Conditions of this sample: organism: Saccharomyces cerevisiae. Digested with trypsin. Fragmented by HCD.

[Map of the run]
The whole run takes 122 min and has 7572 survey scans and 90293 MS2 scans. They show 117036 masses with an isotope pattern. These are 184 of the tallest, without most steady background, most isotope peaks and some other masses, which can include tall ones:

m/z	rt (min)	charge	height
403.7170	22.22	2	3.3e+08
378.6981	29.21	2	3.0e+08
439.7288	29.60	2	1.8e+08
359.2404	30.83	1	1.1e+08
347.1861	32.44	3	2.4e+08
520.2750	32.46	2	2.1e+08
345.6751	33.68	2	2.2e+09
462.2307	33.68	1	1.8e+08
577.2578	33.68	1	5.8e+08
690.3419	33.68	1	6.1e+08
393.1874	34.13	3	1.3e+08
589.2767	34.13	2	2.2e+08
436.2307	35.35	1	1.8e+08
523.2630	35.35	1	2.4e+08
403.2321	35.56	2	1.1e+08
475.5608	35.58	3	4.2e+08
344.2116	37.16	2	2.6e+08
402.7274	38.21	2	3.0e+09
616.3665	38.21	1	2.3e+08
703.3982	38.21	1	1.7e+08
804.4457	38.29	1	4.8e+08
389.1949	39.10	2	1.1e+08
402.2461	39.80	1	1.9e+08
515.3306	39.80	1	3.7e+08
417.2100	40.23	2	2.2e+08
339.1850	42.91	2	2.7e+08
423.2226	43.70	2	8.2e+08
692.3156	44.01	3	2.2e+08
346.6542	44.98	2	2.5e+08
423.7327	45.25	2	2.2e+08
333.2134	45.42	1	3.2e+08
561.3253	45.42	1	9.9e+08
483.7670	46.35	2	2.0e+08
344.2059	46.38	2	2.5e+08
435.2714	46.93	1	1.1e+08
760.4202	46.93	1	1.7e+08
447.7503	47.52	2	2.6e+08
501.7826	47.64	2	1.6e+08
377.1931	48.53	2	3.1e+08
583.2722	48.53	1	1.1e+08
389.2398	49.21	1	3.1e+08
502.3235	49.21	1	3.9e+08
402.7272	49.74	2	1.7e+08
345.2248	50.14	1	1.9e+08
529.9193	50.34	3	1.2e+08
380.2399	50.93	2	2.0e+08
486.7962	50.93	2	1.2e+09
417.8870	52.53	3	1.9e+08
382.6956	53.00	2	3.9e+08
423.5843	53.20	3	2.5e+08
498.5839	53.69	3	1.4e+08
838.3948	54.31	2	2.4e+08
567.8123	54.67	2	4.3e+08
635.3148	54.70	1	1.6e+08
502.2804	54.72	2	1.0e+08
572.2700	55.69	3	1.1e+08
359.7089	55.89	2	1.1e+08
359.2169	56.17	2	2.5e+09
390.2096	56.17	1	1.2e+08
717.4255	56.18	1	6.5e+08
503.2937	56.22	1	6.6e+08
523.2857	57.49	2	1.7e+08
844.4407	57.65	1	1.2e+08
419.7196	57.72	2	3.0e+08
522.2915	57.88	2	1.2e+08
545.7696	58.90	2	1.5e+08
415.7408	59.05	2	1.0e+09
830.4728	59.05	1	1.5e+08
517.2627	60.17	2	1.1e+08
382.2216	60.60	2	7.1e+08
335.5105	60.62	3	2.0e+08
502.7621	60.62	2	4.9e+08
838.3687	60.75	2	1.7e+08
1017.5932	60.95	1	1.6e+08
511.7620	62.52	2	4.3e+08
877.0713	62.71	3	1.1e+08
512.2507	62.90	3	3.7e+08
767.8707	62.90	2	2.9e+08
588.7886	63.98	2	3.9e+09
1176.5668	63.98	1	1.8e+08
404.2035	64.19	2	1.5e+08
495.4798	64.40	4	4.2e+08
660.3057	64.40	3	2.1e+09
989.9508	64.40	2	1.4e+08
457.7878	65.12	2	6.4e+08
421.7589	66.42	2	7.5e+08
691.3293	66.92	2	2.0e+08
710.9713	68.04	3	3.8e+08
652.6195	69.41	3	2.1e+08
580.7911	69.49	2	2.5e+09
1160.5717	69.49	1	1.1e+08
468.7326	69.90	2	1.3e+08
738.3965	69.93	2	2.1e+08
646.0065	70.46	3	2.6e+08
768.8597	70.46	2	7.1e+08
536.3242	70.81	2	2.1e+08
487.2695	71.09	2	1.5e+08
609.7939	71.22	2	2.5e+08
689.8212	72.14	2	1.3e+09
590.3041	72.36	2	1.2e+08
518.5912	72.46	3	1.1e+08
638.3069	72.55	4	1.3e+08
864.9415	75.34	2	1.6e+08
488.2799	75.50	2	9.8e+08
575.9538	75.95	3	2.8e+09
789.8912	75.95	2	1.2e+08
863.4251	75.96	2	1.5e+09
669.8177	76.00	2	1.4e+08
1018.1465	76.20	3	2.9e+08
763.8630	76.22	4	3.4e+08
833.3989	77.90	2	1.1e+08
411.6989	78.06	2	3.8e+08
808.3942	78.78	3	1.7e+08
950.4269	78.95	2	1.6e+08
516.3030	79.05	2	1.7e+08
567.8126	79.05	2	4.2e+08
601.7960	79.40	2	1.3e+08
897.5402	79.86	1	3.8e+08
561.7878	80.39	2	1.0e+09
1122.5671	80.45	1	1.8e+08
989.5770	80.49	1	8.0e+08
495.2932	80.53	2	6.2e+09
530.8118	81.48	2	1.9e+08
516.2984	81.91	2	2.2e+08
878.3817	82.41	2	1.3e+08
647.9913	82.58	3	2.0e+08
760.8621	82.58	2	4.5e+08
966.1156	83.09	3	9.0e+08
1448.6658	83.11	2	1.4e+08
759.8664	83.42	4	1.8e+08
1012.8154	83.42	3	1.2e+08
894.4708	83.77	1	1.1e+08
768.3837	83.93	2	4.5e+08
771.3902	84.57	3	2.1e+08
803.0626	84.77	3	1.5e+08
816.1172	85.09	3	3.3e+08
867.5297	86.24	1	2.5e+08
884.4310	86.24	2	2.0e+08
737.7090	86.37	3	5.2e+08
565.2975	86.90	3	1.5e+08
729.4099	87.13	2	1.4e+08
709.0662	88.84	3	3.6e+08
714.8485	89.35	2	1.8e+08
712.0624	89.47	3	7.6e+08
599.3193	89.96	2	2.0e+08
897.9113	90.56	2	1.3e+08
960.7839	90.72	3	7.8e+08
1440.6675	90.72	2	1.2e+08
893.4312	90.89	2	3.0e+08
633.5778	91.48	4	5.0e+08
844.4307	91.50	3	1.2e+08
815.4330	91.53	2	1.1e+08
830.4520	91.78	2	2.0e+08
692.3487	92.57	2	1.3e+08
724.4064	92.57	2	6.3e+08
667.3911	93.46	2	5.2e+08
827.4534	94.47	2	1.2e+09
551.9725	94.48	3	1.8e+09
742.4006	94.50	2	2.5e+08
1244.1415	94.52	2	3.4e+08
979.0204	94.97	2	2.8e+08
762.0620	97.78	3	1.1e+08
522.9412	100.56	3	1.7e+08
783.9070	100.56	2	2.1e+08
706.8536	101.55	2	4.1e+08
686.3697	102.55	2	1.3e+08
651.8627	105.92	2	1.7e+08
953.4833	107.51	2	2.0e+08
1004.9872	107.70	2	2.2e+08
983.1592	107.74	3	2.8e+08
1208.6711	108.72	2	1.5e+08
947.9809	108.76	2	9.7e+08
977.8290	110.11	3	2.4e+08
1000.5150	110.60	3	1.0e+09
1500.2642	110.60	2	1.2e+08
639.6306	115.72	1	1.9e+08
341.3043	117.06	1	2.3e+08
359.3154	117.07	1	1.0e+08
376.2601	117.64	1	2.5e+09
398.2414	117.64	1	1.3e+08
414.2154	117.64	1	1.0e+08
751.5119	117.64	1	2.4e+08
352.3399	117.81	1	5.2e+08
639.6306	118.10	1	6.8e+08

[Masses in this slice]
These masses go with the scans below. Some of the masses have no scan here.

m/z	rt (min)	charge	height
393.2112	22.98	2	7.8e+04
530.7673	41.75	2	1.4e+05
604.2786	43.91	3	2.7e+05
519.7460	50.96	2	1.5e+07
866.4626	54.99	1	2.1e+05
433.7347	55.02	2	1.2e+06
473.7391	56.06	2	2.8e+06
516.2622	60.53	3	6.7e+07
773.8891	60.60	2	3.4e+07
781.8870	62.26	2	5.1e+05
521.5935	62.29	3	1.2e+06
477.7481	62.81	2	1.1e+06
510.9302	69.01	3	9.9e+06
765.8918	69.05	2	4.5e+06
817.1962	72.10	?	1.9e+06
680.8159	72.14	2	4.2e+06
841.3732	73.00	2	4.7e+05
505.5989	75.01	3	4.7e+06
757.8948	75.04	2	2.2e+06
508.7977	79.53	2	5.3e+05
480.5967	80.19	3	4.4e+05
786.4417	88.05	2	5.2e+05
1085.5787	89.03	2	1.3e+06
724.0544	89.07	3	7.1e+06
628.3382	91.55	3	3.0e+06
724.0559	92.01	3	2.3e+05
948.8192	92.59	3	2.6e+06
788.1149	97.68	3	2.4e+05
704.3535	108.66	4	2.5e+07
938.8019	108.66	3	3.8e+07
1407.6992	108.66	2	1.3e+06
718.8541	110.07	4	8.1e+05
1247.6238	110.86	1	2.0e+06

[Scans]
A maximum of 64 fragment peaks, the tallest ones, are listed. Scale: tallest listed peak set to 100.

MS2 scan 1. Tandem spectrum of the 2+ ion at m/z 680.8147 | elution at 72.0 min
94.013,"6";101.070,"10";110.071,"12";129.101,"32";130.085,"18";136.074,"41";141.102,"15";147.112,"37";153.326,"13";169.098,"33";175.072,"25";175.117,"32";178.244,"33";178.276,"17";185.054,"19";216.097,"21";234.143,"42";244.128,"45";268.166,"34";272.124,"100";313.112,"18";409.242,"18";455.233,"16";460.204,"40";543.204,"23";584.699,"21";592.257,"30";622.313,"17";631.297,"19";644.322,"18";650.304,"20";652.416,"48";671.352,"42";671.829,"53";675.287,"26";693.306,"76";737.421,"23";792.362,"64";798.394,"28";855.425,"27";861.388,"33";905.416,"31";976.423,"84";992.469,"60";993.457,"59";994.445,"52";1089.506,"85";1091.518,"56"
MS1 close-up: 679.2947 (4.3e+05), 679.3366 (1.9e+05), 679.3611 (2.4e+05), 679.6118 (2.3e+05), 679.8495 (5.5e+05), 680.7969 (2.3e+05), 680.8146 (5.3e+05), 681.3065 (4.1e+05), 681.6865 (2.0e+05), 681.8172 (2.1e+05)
Proposed sequence: DGVLDS[-18.0106]VTDQDSK (80%)
Assignments: 101.070 = immonium Q, 129.101 = y(1)-H2O, 130.085 = y(1)-NH3, 141.102 = internal-S[-18.0106]V-CO, 147.112 = y(1), 169.098 = internal-S[-18.0106]V, 185.054 = internal-DS[-18.0106], 234.143 = y(2), 244.128 = a(3), 272.124 = b(3), 460.204 = y(4)-NH3, 592.257 = y(5), 650.304 = b(7)-H2O, 675.287 = y(6)-H2O, 693.306 = y(6), 792.362 = y(7), 861.388 = y(8), 976.423 = y(9), 994.445 = b(10)-H2O, 1089.506 = y(10)

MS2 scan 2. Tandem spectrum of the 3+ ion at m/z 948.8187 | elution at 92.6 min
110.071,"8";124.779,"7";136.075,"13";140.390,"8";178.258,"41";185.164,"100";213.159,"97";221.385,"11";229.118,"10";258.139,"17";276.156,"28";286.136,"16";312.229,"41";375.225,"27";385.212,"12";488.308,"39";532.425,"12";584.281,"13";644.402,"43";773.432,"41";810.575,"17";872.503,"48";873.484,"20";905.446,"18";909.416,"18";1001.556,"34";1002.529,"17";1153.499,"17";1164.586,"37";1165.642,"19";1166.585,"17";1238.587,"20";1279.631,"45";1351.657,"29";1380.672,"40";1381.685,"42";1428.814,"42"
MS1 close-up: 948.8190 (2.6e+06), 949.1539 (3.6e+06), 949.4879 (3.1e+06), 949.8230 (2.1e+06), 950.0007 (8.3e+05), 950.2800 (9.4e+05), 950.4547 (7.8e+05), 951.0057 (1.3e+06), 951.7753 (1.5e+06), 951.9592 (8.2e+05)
Proposed sequence: IVVMGNTHTVNANLTDYEVEGVLVEK (99%)
Assignments: 110.071 = immonium H, 136.075 = immonium Y, 185.164 = a(2), 213.159 = b(2), 229.118 = internal-EV, 258.139 = y(2)-H2O, 276.156 = y(2), 286.136 = internal-VEG, 312.229 = b(3), 375.225 = y(3), 488.308 = y(4), 644.402 = y(6), 773.432 = y(7), 872.503 = y(8), 1001.556 = y(9), 1164.586 = y(21)-NH3(2+), 1166.585 = b(11), 1279.631 = y(11), 1351.657 = b(13), 1380.672 = y(12), 1381.685 = y(12)+i

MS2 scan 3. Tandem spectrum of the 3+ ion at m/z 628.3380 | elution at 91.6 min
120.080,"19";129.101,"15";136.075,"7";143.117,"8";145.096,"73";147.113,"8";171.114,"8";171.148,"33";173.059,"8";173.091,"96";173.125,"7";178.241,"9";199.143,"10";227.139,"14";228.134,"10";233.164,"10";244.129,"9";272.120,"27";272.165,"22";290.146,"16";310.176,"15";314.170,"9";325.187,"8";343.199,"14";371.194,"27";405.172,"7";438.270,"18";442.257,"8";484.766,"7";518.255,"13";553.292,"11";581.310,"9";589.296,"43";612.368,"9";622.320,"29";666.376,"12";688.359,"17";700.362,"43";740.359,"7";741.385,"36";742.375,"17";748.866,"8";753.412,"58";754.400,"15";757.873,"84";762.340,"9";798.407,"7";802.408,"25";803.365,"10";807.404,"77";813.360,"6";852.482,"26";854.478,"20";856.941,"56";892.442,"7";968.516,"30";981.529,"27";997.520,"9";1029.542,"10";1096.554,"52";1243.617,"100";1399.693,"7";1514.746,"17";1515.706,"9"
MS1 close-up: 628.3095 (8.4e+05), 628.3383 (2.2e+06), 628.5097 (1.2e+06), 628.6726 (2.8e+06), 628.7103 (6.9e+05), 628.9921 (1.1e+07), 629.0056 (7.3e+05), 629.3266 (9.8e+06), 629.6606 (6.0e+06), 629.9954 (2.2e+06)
Proposed sequence: IRNEDLLNLNVALDDR (99%)
Assignments: 290.146 = y(2), 371.194 = b(6)(2+), 405.172 = y(3), 484.766 = b(8)(2+), 518.255 = y(4), 589.296 = y(5), 688.359 = y(6), 741.385 = b(6), 798.407 = y(14)-H2O(2+), 802.408 = y(7), 807.404 = y(14)(2+), 854.478 = b(7), 968.516 = b(8), 1029.542 = y(9)

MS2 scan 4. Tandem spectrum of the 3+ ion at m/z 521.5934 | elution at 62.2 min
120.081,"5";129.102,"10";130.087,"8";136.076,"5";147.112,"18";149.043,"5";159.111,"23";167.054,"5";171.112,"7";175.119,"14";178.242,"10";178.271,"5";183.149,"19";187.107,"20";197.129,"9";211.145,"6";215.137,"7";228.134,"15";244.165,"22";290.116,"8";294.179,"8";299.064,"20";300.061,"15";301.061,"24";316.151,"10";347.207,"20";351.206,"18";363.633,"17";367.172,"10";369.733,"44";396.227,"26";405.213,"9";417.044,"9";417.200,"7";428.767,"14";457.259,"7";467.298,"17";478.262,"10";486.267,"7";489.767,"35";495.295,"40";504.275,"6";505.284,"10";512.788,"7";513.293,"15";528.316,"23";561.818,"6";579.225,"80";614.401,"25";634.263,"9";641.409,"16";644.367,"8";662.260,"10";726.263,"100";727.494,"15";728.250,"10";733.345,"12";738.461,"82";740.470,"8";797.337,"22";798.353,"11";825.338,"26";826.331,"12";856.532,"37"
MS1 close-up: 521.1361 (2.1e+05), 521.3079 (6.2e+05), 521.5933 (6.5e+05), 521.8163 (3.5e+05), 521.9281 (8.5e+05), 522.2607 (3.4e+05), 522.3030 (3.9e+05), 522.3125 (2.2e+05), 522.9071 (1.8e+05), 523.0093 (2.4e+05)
Proposed sequence: RSM[+31.9898]DGM[+15.9949]VPIANVPK (85%)
Assignments: 129.102 = y(1)-H2O, 130.087 = y(1)-NH3, 147.112 = y(1), 244.165 = y(2), 290.116 = b(5)(2+), 363.633 = b(6)(2+), 369.733 = y(7)(2+), 396.227 = internal-PIAN, 495.295 = internal-PIANV, 512.788 = y(10)-NH3(2+), 528.316 = y(5), 579.225 = b(5), 641.409 = y(6), 662.260 = b(6)-CH4SO, 726.263 = b(6), 738.461 = y(7), 797.337 = a(7), 825.338 = b(7)

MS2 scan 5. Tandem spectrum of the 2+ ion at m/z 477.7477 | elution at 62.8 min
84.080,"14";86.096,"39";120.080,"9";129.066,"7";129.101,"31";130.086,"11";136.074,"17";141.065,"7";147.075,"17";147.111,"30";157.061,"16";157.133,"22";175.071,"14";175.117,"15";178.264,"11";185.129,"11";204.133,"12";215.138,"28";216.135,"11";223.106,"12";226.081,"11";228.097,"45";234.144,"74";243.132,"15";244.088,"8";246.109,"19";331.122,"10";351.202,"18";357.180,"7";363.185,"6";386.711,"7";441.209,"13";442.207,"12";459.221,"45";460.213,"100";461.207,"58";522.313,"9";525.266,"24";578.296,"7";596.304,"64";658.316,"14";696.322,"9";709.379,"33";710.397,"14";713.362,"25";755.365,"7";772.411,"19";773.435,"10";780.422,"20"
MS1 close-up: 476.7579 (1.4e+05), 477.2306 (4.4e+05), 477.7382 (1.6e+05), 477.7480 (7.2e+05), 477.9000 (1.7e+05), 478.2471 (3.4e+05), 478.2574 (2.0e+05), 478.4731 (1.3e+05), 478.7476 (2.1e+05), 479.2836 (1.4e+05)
Proposed sequence: SSAIASSFGK (99%)
Assignments: 84.080 = immonium K-NH3, 86.096 = immonium L/I, 120.080 = immonium F, 129.101 = y(1)-H2O, 130.086 = y(1)-NH3, 147.075 = a(2), 147.111 = y(1), 157.061 = b(2)-H2O, 175.071 = b(2), 204.133 = y(2), 228.097 = b(3)-H2O, 246.109 = b(3), 351.202 = y(3), 525.266 = y(5), 578.296 = y(6)-H2O, 596.304 = y(6), 709.379 = y(7), 780.422 = y(8)

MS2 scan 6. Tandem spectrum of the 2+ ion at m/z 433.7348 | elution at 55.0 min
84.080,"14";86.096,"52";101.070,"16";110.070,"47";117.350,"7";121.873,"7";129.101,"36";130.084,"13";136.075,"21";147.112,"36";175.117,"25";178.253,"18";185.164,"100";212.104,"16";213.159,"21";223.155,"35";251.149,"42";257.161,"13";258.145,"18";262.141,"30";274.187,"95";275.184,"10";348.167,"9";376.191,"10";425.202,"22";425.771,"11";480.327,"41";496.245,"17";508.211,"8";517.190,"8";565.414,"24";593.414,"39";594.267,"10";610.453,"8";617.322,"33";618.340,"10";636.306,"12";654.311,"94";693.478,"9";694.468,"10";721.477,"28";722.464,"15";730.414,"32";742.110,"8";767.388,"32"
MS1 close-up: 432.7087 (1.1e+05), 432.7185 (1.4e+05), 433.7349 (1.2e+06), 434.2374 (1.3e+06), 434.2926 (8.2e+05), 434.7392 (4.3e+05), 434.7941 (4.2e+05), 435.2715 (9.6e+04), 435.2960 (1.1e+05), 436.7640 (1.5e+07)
Proposed sequence: VLGTAYDK (99%)
Assignments: 84.080 = immonium K-NH3, 86.096 = immonium L/I, 129.101 = y(1)-H2O, 130.084 = y(1)-NH3, 136.075 = immonium Y, 147.112 = y(1), 185.164 = a(2), 213.159 = b(2), 262.141 = y(2), 425.202 = y(3), 496.245 = y(4), 636.306 = y(6)-H2O, 654.311 = y(6), 767.388 = y(7)

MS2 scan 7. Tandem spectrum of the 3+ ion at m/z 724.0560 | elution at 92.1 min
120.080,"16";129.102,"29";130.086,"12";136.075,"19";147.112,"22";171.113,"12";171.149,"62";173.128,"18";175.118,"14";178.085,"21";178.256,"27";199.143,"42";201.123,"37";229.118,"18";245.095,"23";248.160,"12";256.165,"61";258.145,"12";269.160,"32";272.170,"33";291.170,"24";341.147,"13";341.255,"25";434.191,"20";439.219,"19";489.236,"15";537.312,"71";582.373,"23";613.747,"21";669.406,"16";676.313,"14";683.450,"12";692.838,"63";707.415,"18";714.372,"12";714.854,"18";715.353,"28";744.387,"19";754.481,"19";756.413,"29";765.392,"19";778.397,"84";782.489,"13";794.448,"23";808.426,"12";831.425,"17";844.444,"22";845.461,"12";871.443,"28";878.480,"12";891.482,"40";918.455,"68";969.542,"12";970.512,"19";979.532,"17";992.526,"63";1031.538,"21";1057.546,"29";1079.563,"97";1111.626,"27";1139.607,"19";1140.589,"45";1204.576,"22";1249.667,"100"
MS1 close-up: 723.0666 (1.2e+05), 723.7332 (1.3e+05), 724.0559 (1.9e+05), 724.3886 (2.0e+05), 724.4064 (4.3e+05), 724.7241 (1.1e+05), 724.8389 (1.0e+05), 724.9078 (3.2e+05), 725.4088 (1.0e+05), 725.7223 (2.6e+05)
Proposed sequence: GRGVLVSLNDQISSGYYITK (99%)
Assignments: 129.102 = y(1)-H2O, 130.086 = y(1)-NH3, 136.075 = immonium Y, 147.112 = y(1), 248.160 = y(2), 582.373 = b(6), 669.406 = b(7), 744.387 = y(6), 782.489 = b(8), 831.425 = y(7), 844.444 = y(15)(2+), 918.455 = y(8), 970.512 = y(18)-NH3(2+), 1031.538 = y(9), 1111.626 = a(11), 1139.607 = b(11)

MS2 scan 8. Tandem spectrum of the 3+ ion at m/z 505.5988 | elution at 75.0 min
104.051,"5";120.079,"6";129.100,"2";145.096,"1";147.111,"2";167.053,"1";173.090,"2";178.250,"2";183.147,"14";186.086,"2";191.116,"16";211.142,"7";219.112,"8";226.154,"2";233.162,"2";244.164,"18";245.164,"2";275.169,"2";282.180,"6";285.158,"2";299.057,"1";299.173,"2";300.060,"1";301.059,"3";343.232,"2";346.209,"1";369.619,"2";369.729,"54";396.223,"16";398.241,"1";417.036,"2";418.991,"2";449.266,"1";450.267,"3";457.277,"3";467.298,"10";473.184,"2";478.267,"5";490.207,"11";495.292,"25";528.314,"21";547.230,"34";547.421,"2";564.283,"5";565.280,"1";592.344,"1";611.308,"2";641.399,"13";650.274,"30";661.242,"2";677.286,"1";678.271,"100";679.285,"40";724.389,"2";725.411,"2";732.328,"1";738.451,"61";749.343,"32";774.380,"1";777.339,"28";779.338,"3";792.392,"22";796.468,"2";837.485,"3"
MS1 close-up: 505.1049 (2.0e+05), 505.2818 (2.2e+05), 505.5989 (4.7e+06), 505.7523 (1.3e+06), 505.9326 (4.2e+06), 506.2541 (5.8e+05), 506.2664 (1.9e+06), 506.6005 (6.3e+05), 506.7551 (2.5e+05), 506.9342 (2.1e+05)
Relative to scan 4, this peptide measures about 47.98 Da lighter. Shared peaks include that scan's y(1), y(2), y(5), y(6), y(7) and y(7)(2+). Shifted by that mass: that scan's b(6) to 678.271, b(7) to 777.339.
Proposed sequence: RSMDGMVPIANVPK (99%)
Assignments: 104.051 = immonium M, 147.111 = y(1), 183.147 = internal-PI-CO, 186.086 = internal-AN, 211.142 = internal-PI, 226.154 = y(2)-H2O, 244.164 = y(2), 245.164 = y(2)+i, 282.180 = internal-PIA, 285.158 = internal-ANV, 299.173 = internal-IAN, 343.232 = y(3), 369.729 = y(7)(2+), 396.223 = internal-PIAN, 398.241 = internal-IANV, 457.277 = y(4), 473.184 = b(4)-NH3, 490.207 = b(4), 495.292 = internal-PIANV, 528.314 = y(5), 547.230 = b(5), 592.344 = internal-PIANVP, 641.399 = y(6), 650.274 = a(6), 661.242 = b(6)-NH3, 678.271 = b(6), 738.451 = y(7), 749.343 = a(7), 777.339 = b(7)

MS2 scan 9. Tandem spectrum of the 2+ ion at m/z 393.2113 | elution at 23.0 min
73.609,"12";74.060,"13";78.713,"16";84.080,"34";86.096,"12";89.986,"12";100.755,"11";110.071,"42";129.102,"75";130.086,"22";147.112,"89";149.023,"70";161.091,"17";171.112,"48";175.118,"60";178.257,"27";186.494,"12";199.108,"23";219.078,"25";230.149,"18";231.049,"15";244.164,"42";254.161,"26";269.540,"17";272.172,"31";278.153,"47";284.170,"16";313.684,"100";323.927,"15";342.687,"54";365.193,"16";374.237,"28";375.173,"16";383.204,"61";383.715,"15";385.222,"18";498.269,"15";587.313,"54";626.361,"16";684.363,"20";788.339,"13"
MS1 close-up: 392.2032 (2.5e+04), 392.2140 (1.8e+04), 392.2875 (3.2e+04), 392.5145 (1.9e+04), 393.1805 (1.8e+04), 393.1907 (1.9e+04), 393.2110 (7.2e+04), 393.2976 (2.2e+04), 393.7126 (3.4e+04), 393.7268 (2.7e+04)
Proposed sequence: TPTTTHK (98%)
Assignments: 74.060 = a(1), 84.080 = immonium K-NH3, 110.071 = immonium H, 129.102 = y(1)-H2O, 130.086 = y(1)-NH3, 147.112 = y(1), 171.112 = a(2), 199.108 = b(2), 284.170 = y(2), 342.687 = y(6)(2+), 385.222 = y(3), 587.313 = y(5), 684.363 = y(6)

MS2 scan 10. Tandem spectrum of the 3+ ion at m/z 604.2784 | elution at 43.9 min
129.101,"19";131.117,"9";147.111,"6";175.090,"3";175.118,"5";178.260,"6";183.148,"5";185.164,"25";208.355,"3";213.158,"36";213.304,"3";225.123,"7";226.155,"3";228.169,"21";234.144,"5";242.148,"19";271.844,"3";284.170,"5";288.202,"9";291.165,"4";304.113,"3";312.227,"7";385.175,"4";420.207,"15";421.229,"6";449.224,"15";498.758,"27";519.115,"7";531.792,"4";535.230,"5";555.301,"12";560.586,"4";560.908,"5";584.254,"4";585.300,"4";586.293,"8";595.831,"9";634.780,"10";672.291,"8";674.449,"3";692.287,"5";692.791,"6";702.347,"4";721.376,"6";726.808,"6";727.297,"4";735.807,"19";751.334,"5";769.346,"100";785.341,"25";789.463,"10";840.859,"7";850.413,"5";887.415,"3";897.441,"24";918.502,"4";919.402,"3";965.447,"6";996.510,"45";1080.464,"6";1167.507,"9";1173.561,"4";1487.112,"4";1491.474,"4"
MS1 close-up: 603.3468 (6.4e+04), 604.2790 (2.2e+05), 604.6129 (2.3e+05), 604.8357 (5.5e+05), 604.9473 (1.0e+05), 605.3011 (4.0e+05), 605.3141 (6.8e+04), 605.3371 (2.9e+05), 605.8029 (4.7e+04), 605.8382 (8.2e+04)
Proposed sequence: IQVSDTSDDETQAHHK (99%)
Assignments: 129.101 = y(1)-H2O, 147.111 = y(1), 225.123 = b(2)-NH3, 242.148 = b(2), 284.170 = y(2), 304.113 = internal-SDT, 421.229 = y(3), 584.254 = y(10)(2+), 634.780 = y(11)(2+), 692.287 = y(12)(2+), 692.791 = y(12)(2+)+i, 721.376 = y(6), 726.808 = y(13)-H2O(2+), 727.297 = y(13)-NH3(2+), 735.807 = y(13)(2+), 785.341 = y(14)(2+), 840.859 = y(15)-NH3(2+), 850.413 = y(7), 965.447 = y(8), 1080.464 = y(9), 1167.507 = y(10)

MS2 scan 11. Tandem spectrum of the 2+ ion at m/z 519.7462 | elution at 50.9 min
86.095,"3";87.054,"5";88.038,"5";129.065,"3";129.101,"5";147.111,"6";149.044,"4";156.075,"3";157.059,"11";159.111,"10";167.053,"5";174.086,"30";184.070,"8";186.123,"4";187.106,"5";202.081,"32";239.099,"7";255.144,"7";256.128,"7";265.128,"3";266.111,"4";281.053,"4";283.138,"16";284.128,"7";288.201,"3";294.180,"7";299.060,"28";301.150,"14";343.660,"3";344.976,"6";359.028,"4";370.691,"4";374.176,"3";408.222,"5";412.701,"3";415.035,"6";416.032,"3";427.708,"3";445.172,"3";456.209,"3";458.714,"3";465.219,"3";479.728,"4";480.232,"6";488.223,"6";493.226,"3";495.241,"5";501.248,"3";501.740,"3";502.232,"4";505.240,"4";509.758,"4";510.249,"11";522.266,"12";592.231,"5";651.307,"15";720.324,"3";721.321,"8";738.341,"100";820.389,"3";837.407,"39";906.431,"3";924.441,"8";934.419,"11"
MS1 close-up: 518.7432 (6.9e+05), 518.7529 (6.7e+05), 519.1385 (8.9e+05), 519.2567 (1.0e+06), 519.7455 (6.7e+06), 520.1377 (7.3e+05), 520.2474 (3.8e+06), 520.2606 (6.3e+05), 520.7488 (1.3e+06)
Proposed sequence: NSVSENNFK (99%)
Assignments: 87.054 = a(1), 129.101 = y(1)-H2O, 147.111 = y(1), 159.111 = internal-SV-CO, 174.086 = a(2), 184.070 = b(2)-H2O, 187.106 = internal-SV, 202.081 = b(2), 283.138 = b(3)-H2O, 284.128 = b(3)-NH3, 294.180 = y(2), 301.150 = b(3), 408.222 = y(3), 505.240 = y(4)-NH3, 522.266 = y(4), 651.307 = y(5), 720.324 = y(6)-H2O, 721.321 = y(6)-NH3, 738.341 = y(6), 820.389 = y(7)-NH3, 837.407 = y(7), 906.431 = y(8)-H2O, 924.441 = y(8)

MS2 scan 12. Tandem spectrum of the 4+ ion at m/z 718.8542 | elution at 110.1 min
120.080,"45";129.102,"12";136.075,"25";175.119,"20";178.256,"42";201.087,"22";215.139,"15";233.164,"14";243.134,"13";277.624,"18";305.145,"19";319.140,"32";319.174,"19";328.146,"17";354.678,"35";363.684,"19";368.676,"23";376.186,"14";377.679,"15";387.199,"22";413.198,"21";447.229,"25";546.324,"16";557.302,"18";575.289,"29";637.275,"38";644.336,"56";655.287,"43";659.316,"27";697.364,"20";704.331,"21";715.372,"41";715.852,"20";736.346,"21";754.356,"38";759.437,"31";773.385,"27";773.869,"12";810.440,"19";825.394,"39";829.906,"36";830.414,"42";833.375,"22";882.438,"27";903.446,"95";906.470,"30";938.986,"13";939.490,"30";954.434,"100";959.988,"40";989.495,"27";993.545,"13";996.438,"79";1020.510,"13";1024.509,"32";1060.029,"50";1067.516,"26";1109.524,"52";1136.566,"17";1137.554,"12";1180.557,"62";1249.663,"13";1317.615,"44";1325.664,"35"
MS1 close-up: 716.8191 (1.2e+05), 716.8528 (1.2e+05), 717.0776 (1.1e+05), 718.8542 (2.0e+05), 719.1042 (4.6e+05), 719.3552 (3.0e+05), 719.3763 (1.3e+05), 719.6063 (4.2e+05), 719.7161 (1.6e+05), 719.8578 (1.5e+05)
Proposed sequence: [+42.0106]-HLNM[+15.9949]TVAELFLDIHAIYEEQQGSR (35%)
Assignments: 120.080 = immonium F, 136.075 = immonium Y, 175.119 = y(1), 201.087 = internal-AE, 215.139 = internal-EL-CO, 243.134 = internal-EL, 277.624 = b(4)(2+), 319.140 = b(5)-H2O(2+), 319.174 = y(3), 328.146 = b(5)(2+), 368.676 = b(6)-H2O(2+), 376.186 = internal-FLD, 377.679 = b(6)(2+), 413.198 = b(7)(2+), 447.229 = y(4), 575.289 = y(5), 637.275 = b(5)-H2O, 655.287 = b(5), 659.316 = y(11)(2+), 704.331 = y(6), 715.852 = y(12)(2+), 736.346 = b(6)-H2O, 754.356 = b(6), 825.394 = b(7), 829.906 = y(14)(2+), 830.414 = y(14)(2+)+i, 833.375 = y(7), 882.438 = b(15)(2+), 903.446 = y(15)(2+), 938.986 = b(16)(2+), 954.434 = b(8), 959.988 = y(16)(2+), 996.438 = y(8), 1020.510 = b(17)(2+), 1024.509 = y(17)(2+), 1060.029 = y(18)(2+), 1067.516 = b(9), 1109.524 = y(9), 1180.557 = y(10), 1317.615 = y(11)

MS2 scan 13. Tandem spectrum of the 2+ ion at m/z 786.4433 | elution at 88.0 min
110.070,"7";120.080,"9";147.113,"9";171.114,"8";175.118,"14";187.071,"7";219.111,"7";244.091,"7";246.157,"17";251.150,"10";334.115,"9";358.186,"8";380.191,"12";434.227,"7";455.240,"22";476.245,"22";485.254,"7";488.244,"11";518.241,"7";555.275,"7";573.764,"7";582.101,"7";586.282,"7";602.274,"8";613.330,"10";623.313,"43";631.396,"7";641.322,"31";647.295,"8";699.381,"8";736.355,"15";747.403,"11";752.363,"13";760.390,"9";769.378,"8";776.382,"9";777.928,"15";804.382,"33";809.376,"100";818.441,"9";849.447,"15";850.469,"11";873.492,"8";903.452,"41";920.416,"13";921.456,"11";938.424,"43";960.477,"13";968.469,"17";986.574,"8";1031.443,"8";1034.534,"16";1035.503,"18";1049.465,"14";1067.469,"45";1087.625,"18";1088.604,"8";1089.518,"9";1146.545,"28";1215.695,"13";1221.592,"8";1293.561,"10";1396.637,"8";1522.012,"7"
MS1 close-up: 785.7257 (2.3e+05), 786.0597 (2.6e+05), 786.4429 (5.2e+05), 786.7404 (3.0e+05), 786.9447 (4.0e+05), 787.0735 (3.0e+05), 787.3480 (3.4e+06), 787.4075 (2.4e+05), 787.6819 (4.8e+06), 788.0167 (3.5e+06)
Proposed sequence: [+42.0106]-KWQTLIEANVTVK (25%); alternatively K[+42.0106]WQTLIEANVTVK (10%)
Positional isomers that this scan does not fully resolve.
Assignments, taking the likeliest candidate: 147.113 = y(1), 171.114 = b(1), 485.254 = b(3), 555.275 = b(9)-NH3(2+), 613.330 = b(10)(2+), 699.381 = b(5), 777.928 = prec-NH3(2+), 873.492 = y(8), 986.574 = y(9), 1087.625 = y(10), 1215.695 = y(11)

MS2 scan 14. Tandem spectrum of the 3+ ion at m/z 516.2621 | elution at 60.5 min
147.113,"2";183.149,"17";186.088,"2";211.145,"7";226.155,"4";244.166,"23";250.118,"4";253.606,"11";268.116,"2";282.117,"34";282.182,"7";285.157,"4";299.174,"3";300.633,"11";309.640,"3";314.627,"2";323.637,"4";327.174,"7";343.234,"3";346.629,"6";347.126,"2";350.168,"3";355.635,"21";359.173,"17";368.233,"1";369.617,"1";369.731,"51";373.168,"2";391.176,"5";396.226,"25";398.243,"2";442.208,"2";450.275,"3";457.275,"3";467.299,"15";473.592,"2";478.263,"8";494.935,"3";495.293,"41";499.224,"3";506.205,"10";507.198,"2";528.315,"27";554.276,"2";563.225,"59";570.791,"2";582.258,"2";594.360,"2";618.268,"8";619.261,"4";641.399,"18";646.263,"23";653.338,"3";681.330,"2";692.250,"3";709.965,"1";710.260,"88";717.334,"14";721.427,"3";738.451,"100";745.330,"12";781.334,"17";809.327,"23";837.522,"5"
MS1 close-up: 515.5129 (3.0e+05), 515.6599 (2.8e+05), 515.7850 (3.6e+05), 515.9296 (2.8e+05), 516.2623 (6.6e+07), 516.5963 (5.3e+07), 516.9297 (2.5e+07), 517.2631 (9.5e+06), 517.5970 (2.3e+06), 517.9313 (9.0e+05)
Against scan 4, the neutral mass is about 15.99 Da lighter. Recurring here: scan 4's y(1), y(2), y(5), y(6), y(7) and y(7)(2+). Moved by the same mass, divided by the ion's charge: scan 4's b(5) to 563.225, b(5)(2+) to 282.117, b(6) to 710.260, b(6)(2+) to 355.635, b(7) to 809.327.
Proposed sequence: RSM[+15.9949]DGM[+15.9949]VPIANVPK (99%)
Assignments: 147.113 = y(1), 183.149 = internal-PI-CO, 186.088 = internal-AN, 211.145 = internal-PI, 226.155 = y(2)-H2O, 244.166 = y(2), 253.606 = b(4)(2+), 282.117 = b(5)(2+), 282.182 = internal-PIA, 285.157 = internal-ANV, 299.174 = internal-IAN, 343.234 = y(3), 346.629 = b(6)-H2O(2+), 355.635 = b(6)(2+), 369.731 = y(7)(2+), 373.168 = b(3)-H2O, 391.176 = b(3), 396.226 = internal-PIAN, 398.243 = internal-IANV, 442.208 = b(4)-CH4SO, 457.275 = y(4), 495.293 = internal-PIANV, 499.224 = b(5)-CH4SO, 506.205 = b(4), 528.315 = y(5), 563.225 = b(5), 641.399 = y(6), 646.263 = b(6)-CH4SO, 692.250 = b(6)-H2O, 710.260 = b(6), 721.427 = y(7)-NH3, 738.451 = y(7), 745.330 = b(7)-CH4SO, 781.334 = a(7), 809.327 = b(7), 837.522 = y(8)

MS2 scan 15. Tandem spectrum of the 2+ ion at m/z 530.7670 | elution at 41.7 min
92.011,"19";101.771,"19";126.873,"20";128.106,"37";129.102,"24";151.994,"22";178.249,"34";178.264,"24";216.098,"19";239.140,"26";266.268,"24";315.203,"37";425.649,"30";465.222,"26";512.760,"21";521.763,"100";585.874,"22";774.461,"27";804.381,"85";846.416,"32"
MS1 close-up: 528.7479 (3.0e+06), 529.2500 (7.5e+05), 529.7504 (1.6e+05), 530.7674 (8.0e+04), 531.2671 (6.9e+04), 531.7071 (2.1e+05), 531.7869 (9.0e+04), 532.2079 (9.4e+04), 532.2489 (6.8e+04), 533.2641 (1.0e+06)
Proposed sequence: KQLEEEER (60%)
Assignments: 521.763 = prec-H2O(2+), 804.381 = y(6)

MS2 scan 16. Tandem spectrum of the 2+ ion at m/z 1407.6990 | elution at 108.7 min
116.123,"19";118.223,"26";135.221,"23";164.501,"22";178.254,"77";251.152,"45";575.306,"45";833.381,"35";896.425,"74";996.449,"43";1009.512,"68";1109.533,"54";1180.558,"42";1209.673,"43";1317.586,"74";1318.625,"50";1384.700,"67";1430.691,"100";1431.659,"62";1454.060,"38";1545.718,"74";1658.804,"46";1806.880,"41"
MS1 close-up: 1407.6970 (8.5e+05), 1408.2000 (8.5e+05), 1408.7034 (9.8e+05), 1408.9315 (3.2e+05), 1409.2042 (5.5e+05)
Proposed sequence: HLNMTVAELFLDIHAIYEEQQGSR (90%)
Assignments: 251.152 = b(2), 833.381 = y(7), 896.425 = b(8), 996.449 = y(8), 1009.512 = b(9), 1109.533 = y(9), 1180.558 = y(10), 1384.700 = b(12), 1430.691 = y(12), 1545.718 = y(13), 1658.804 = y(14)

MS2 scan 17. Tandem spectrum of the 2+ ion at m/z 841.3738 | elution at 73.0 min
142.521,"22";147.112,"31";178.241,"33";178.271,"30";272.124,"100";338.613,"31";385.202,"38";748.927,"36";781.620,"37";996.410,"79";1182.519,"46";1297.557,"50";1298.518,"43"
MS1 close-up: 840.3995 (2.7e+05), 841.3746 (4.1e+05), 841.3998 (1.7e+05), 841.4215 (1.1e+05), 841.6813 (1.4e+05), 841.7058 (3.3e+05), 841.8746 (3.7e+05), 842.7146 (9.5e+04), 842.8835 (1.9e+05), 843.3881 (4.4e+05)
Proposed sequence: DGVLDSVTDQDSKDST (90%)
Assignments: 272.124 = b(3), 385.202 = b(4), 996.410 = y(9), 1182.519 = y(11), 1297.557 = y(12)

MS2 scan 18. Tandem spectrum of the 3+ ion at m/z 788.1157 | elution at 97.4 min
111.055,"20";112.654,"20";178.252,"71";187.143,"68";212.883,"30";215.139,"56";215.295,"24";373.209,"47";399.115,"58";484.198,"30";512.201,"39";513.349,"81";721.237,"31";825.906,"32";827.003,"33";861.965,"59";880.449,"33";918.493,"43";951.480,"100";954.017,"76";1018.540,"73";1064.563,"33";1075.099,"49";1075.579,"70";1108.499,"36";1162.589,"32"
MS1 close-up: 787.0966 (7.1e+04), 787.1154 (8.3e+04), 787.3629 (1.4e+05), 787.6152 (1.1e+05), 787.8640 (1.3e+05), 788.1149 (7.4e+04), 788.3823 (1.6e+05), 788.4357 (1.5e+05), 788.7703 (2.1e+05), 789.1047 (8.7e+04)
Proposed sequence: no confident match

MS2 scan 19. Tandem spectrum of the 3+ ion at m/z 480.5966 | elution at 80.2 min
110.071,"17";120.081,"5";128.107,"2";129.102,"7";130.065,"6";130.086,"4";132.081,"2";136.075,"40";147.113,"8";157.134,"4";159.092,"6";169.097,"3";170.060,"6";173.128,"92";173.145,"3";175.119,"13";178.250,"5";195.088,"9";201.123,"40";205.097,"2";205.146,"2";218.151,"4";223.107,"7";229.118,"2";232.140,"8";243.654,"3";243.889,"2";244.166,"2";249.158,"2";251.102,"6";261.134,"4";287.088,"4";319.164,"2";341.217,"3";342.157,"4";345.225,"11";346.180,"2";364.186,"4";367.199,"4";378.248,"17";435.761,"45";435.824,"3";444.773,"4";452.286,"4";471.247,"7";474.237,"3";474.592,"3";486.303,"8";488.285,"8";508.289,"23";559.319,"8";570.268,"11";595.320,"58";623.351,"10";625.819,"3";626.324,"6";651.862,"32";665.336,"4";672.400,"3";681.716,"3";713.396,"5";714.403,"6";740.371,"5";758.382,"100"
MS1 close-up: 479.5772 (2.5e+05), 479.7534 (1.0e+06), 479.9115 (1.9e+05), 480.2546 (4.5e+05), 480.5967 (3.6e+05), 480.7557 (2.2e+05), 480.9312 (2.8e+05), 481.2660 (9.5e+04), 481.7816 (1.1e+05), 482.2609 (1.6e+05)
Proposed sequence: HGFLDDRLPLTR (99%)
Assignments: 110.071 = immonium H, 120.081 = immonium F, 175.119 = y(1), 195.088 = b(2), 243.654 = y(4)(2+), 342.157 = b(3), 378.248 = y(6)(2+), 435.761 = y(7)(2+), 474.592 = prec-H2O(3+), 486.303 = y(4), 570.268 = b(5), 623.351 = y(10)(2+), 651.862 = y(11)(2+)

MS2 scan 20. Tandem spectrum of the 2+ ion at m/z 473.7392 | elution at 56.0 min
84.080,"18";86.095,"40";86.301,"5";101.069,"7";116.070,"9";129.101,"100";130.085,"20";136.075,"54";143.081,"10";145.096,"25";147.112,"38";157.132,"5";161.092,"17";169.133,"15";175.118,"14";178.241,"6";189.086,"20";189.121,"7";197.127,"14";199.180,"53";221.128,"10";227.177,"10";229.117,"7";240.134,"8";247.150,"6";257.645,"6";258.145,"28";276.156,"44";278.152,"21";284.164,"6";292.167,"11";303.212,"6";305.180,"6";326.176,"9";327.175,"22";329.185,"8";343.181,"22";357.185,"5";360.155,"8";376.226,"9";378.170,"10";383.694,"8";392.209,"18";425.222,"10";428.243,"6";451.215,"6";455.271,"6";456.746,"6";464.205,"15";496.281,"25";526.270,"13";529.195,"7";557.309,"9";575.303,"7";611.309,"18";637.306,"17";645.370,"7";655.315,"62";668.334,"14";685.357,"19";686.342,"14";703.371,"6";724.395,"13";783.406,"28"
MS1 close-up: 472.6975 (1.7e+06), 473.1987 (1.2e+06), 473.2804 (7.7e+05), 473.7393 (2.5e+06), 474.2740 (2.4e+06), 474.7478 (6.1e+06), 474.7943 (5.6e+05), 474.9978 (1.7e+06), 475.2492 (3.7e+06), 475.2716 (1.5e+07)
Proposed sequence: YKETFMK (99%)
Assignments: 84.080 = immonium K-NH3, 129.101 = y(1)-H2O, 130.085 = y(1)-NH3, 136.075 = immonium Y, 147.112 = y(1), 278.152 = y(2), 292.167 = b(2), 383.694 = y(6)-NH3(2+), 392.209 = y(6)(2+), 425.222 = y(3), 526.270 = y(4), 637.306 = y(5)-H2O, 655.315 = y(5), 783.406 = y(6)

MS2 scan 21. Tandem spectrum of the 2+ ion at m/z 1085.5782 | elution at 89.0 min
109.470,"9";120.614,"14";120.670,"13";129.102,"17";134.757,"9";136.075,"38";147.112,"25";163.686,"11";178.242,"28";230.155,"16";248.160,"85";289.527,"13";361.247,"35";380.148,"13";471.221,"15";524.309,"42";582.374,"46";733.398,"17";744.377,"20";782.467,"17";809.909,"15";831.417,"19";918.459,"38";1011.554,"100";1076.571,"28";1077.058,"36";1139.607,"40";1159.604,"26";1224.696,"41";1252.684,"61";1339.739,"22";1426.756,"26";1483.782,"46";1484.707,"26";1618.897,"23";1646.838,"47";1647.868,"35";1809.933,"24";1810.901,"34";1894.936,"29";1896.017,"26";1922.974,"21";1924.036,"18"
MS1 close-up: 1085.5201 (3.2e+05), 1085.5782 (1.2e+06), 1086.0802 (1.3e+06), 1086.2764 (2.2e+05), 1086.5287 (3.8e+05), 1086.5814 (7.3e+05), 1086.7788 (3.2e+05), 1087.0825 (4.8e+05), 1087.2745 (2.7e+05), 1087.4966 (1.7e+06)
The same neutral mass as scan 7, at another charge, but 3 min earlier. Shared peaks include that scan's b(6), b(11), y(1), y(2), y(7) and y(8).
Proposed sequence: GRGVLVSLNDQISSGYYITK (99%)
Assignments: 129.102 = y(1)-H2O, 136.075 = immonium Y, 147.112 = y(1), 248.160 = y(2), 361.247 = y(3), 471.221 = internal-LNDQ, 524.309 = y(4), 582.374 = b(6), 733.398 = b(15)-H2O(2+), 831.417 = y(7), 918.459 = y(8), 1011.554 = b(10), 1076.571 = prec-H2O(2+), 1077.058 = prec-NH3(2+), 1139.607 = b(11), 1159.604 = y(10), 1224.696 = a(12), 1252.684 = b(12), 1339.739 = b(13), 1426.756 = b(14), 1483.782 = b(15), 1484.707 = y(13)-NH3, 1646.838 = b(16), 1809.933 = b(17), 1922.974 = b(18)

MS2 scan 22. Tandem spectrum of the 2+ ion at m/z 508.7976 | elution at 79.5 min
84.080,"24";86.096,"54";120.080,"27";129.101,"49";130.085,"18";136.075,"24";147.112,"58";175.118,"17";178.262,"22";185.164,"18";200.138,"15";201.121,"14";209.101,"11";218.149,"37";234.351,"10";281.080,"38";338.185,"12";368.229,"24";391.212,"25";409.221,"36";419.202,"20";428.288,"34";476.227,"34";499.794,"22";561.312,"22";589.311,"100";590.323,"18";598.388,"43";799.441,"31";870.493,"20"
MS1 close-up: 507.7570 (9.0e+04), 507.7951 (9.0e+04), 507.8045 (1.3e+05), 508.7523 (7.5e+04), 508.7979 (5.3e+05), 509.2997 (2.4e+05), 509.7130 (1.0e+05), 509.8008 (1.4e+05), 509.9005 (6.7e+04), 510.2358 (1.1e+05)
Proposed sequence: [-17.0265]-QLGHGLPLAK (99%)
Assignments: 84.080 = immonium K-NH3, 86.096 = immonium L/I, 129.101 = y(1)-H2O, 130.085 = y(1)-NH3, 147.112 = y(1), 200.138 = y(2)-H2O, 201.121 = y(2)-NH3, 218.149 = y(2), 368.229 = y(7)(2+), 419.202 = b(4), 428.288 = y(4), 476.227 = b(5), 499.794 = prec-H2O(2+), 561.312 = a(6), 589.311 = b(6), 598.388 = y(6), 799.441 = b(8), 870.493 = b(9)

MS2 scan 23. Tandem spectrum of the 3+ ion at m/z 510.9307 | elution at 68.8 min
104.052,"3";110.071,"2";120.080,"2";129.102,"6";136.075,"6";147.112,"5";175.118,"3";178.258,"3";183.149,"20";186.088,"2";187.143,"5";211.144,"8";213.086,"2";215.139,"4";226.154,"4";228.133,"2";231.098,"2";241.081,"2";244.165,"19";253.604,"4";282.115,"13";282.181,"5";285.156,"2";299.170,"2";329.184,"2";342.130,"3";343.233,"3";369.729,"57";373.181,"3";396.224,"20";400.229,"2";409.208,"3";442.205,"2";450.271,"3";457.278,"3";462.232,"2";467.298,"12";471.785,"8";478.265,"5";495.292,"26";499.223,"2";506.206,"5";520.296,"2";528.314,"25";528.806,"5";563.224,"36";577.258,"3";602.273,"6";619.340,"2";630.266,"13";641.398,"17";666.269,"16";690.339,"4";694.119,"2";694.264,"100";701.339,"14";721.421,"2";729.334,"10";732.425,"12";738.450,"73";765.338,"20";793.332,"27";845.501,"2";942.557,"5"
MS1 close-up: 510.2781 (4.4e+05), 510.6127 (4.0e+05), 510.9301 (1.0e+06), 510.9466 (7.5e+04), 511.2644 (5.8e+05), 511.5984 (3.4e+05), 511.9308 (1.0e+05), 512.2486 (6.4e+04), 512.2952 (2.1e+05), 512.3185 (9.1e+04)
Relative to scan 14, the neutral mass is about 15.99 Da lighter. Recurring here: scan 14's y(1), y(2), y(3), y(4), y(5), y(6), y(7) and y(7)(2+). Shifted by that mass: that scan's b(6) to 694.264, b(7) to 793.332.
Proposed sequence: RSM[+15.9949]DGMVPIANVPK (99%)
Assignments: 104.052 = immonium M, 129.102 = y(1)-H2O, 147.112 = y(1), 183.149 = internal-PI-CO, 186.088 = internal-AN, 211.144 = internal-PI, 226.154 = y(2)-H2O, 244.165 = y(2), 253.604 = b(4)(2+), 282.115 = b(5)(2+), 282.181 = internal-PIA, 285.156 = internal-ANV, 299.170 = internal-IAN, 343.233 = y(3), 369.729 = y(7)(2+), 396.224 = internal-PIAN, 442.205 = b(4)-CH4SO, 457.278 = y(4), 495.292 = internal-PIANV, 499.223 = b(5)-CH4SO, 506.206 = b(4), 528.314 = y(5), 563.224 = b(5), 630.266 = b(6)-CH4SO, 641.398 = y(6), 666.269 = a(6), 694.264 = b(6), 721.421 = y(7)-NH3, 729.334 = b(7)-CH4SO, 738.450 = y(7), 765.338 = a(7), 793.332 = b(7)

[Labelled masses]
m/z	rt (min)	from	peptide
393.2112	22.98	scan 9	TPTTTHK
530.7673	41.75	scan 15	KQLEEEER (uncertain)
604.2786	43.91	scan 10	IQVSDTSDDETQAHHK
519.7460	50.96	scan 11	NSVSENNFK
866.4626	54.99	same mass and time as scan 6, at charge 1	VLGTAYDK
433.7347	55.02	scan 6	VLGTAYDK
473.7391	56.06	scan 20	YKETFMK
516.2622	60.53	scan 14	RSM[+15.9949]DGM[+15.9949]VPIANVPK
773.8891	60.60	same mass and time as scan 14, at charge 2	RSM[+15.9949]DGM[+15.9949]VPIANVPK
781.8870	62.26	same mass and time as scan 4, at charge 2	RSM[+31.9898]DGM[+15.9949]VPIANVPK
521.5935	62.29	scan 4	RSM[+31.9898]DGM[+15.9949]VPIANVPK
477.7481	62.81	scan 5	SSAIASSFGK
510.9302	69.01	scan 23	RSM[+15.9949]DGMVPIANVPK
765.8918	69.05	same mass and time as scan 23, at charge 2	RSM[+15.9949]DGMVPIANVPK
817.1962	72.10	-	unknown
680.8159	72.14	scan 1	DGVLDS[-18.0106]VTDQDSK (uncertain)
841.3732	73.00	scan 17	DGVLDSVTDQDSKDST
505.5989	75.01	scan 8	RSMDGMVPIANVPK
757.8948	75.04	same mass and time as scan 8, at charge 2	RSMDGMVPIANVPK
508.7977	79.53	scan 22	[-17.0265]-QLGHGLPLAK
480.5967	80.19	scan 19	HGFLDDRLPLTR
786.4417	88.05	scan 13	[+42.0106]-KWQTLIEANVTVK (only a guess)
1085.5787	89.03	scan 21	GRGVLVSLNDQISSGYYITK
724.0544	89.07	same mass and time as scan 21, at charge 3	GRGVLVSLNDQISSGYYITK
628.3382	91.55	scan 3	IRNEDLLNLNVALDDR
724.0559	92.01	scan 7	GRGVLVSLNDQISSGYYITK
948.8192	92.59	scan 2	IVVMGNTHTVNANLTDYEVEGVLVEK
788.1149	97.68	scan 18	unknown
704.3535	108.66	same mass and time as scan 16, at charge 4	HLNMTVAELFLDIHAIYEEQQGSR
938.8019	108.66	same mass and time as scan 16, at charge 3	HLNMTVAELFLDIHAIYEEQQGSR
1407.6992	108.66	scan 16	HLNMTVAELFLDIHAIYEEQQGSR
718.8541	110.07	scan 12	[+42.0106]-HLNM[+15.9949]TVAELFLDIHAIYEEQQGSR (only a guess)
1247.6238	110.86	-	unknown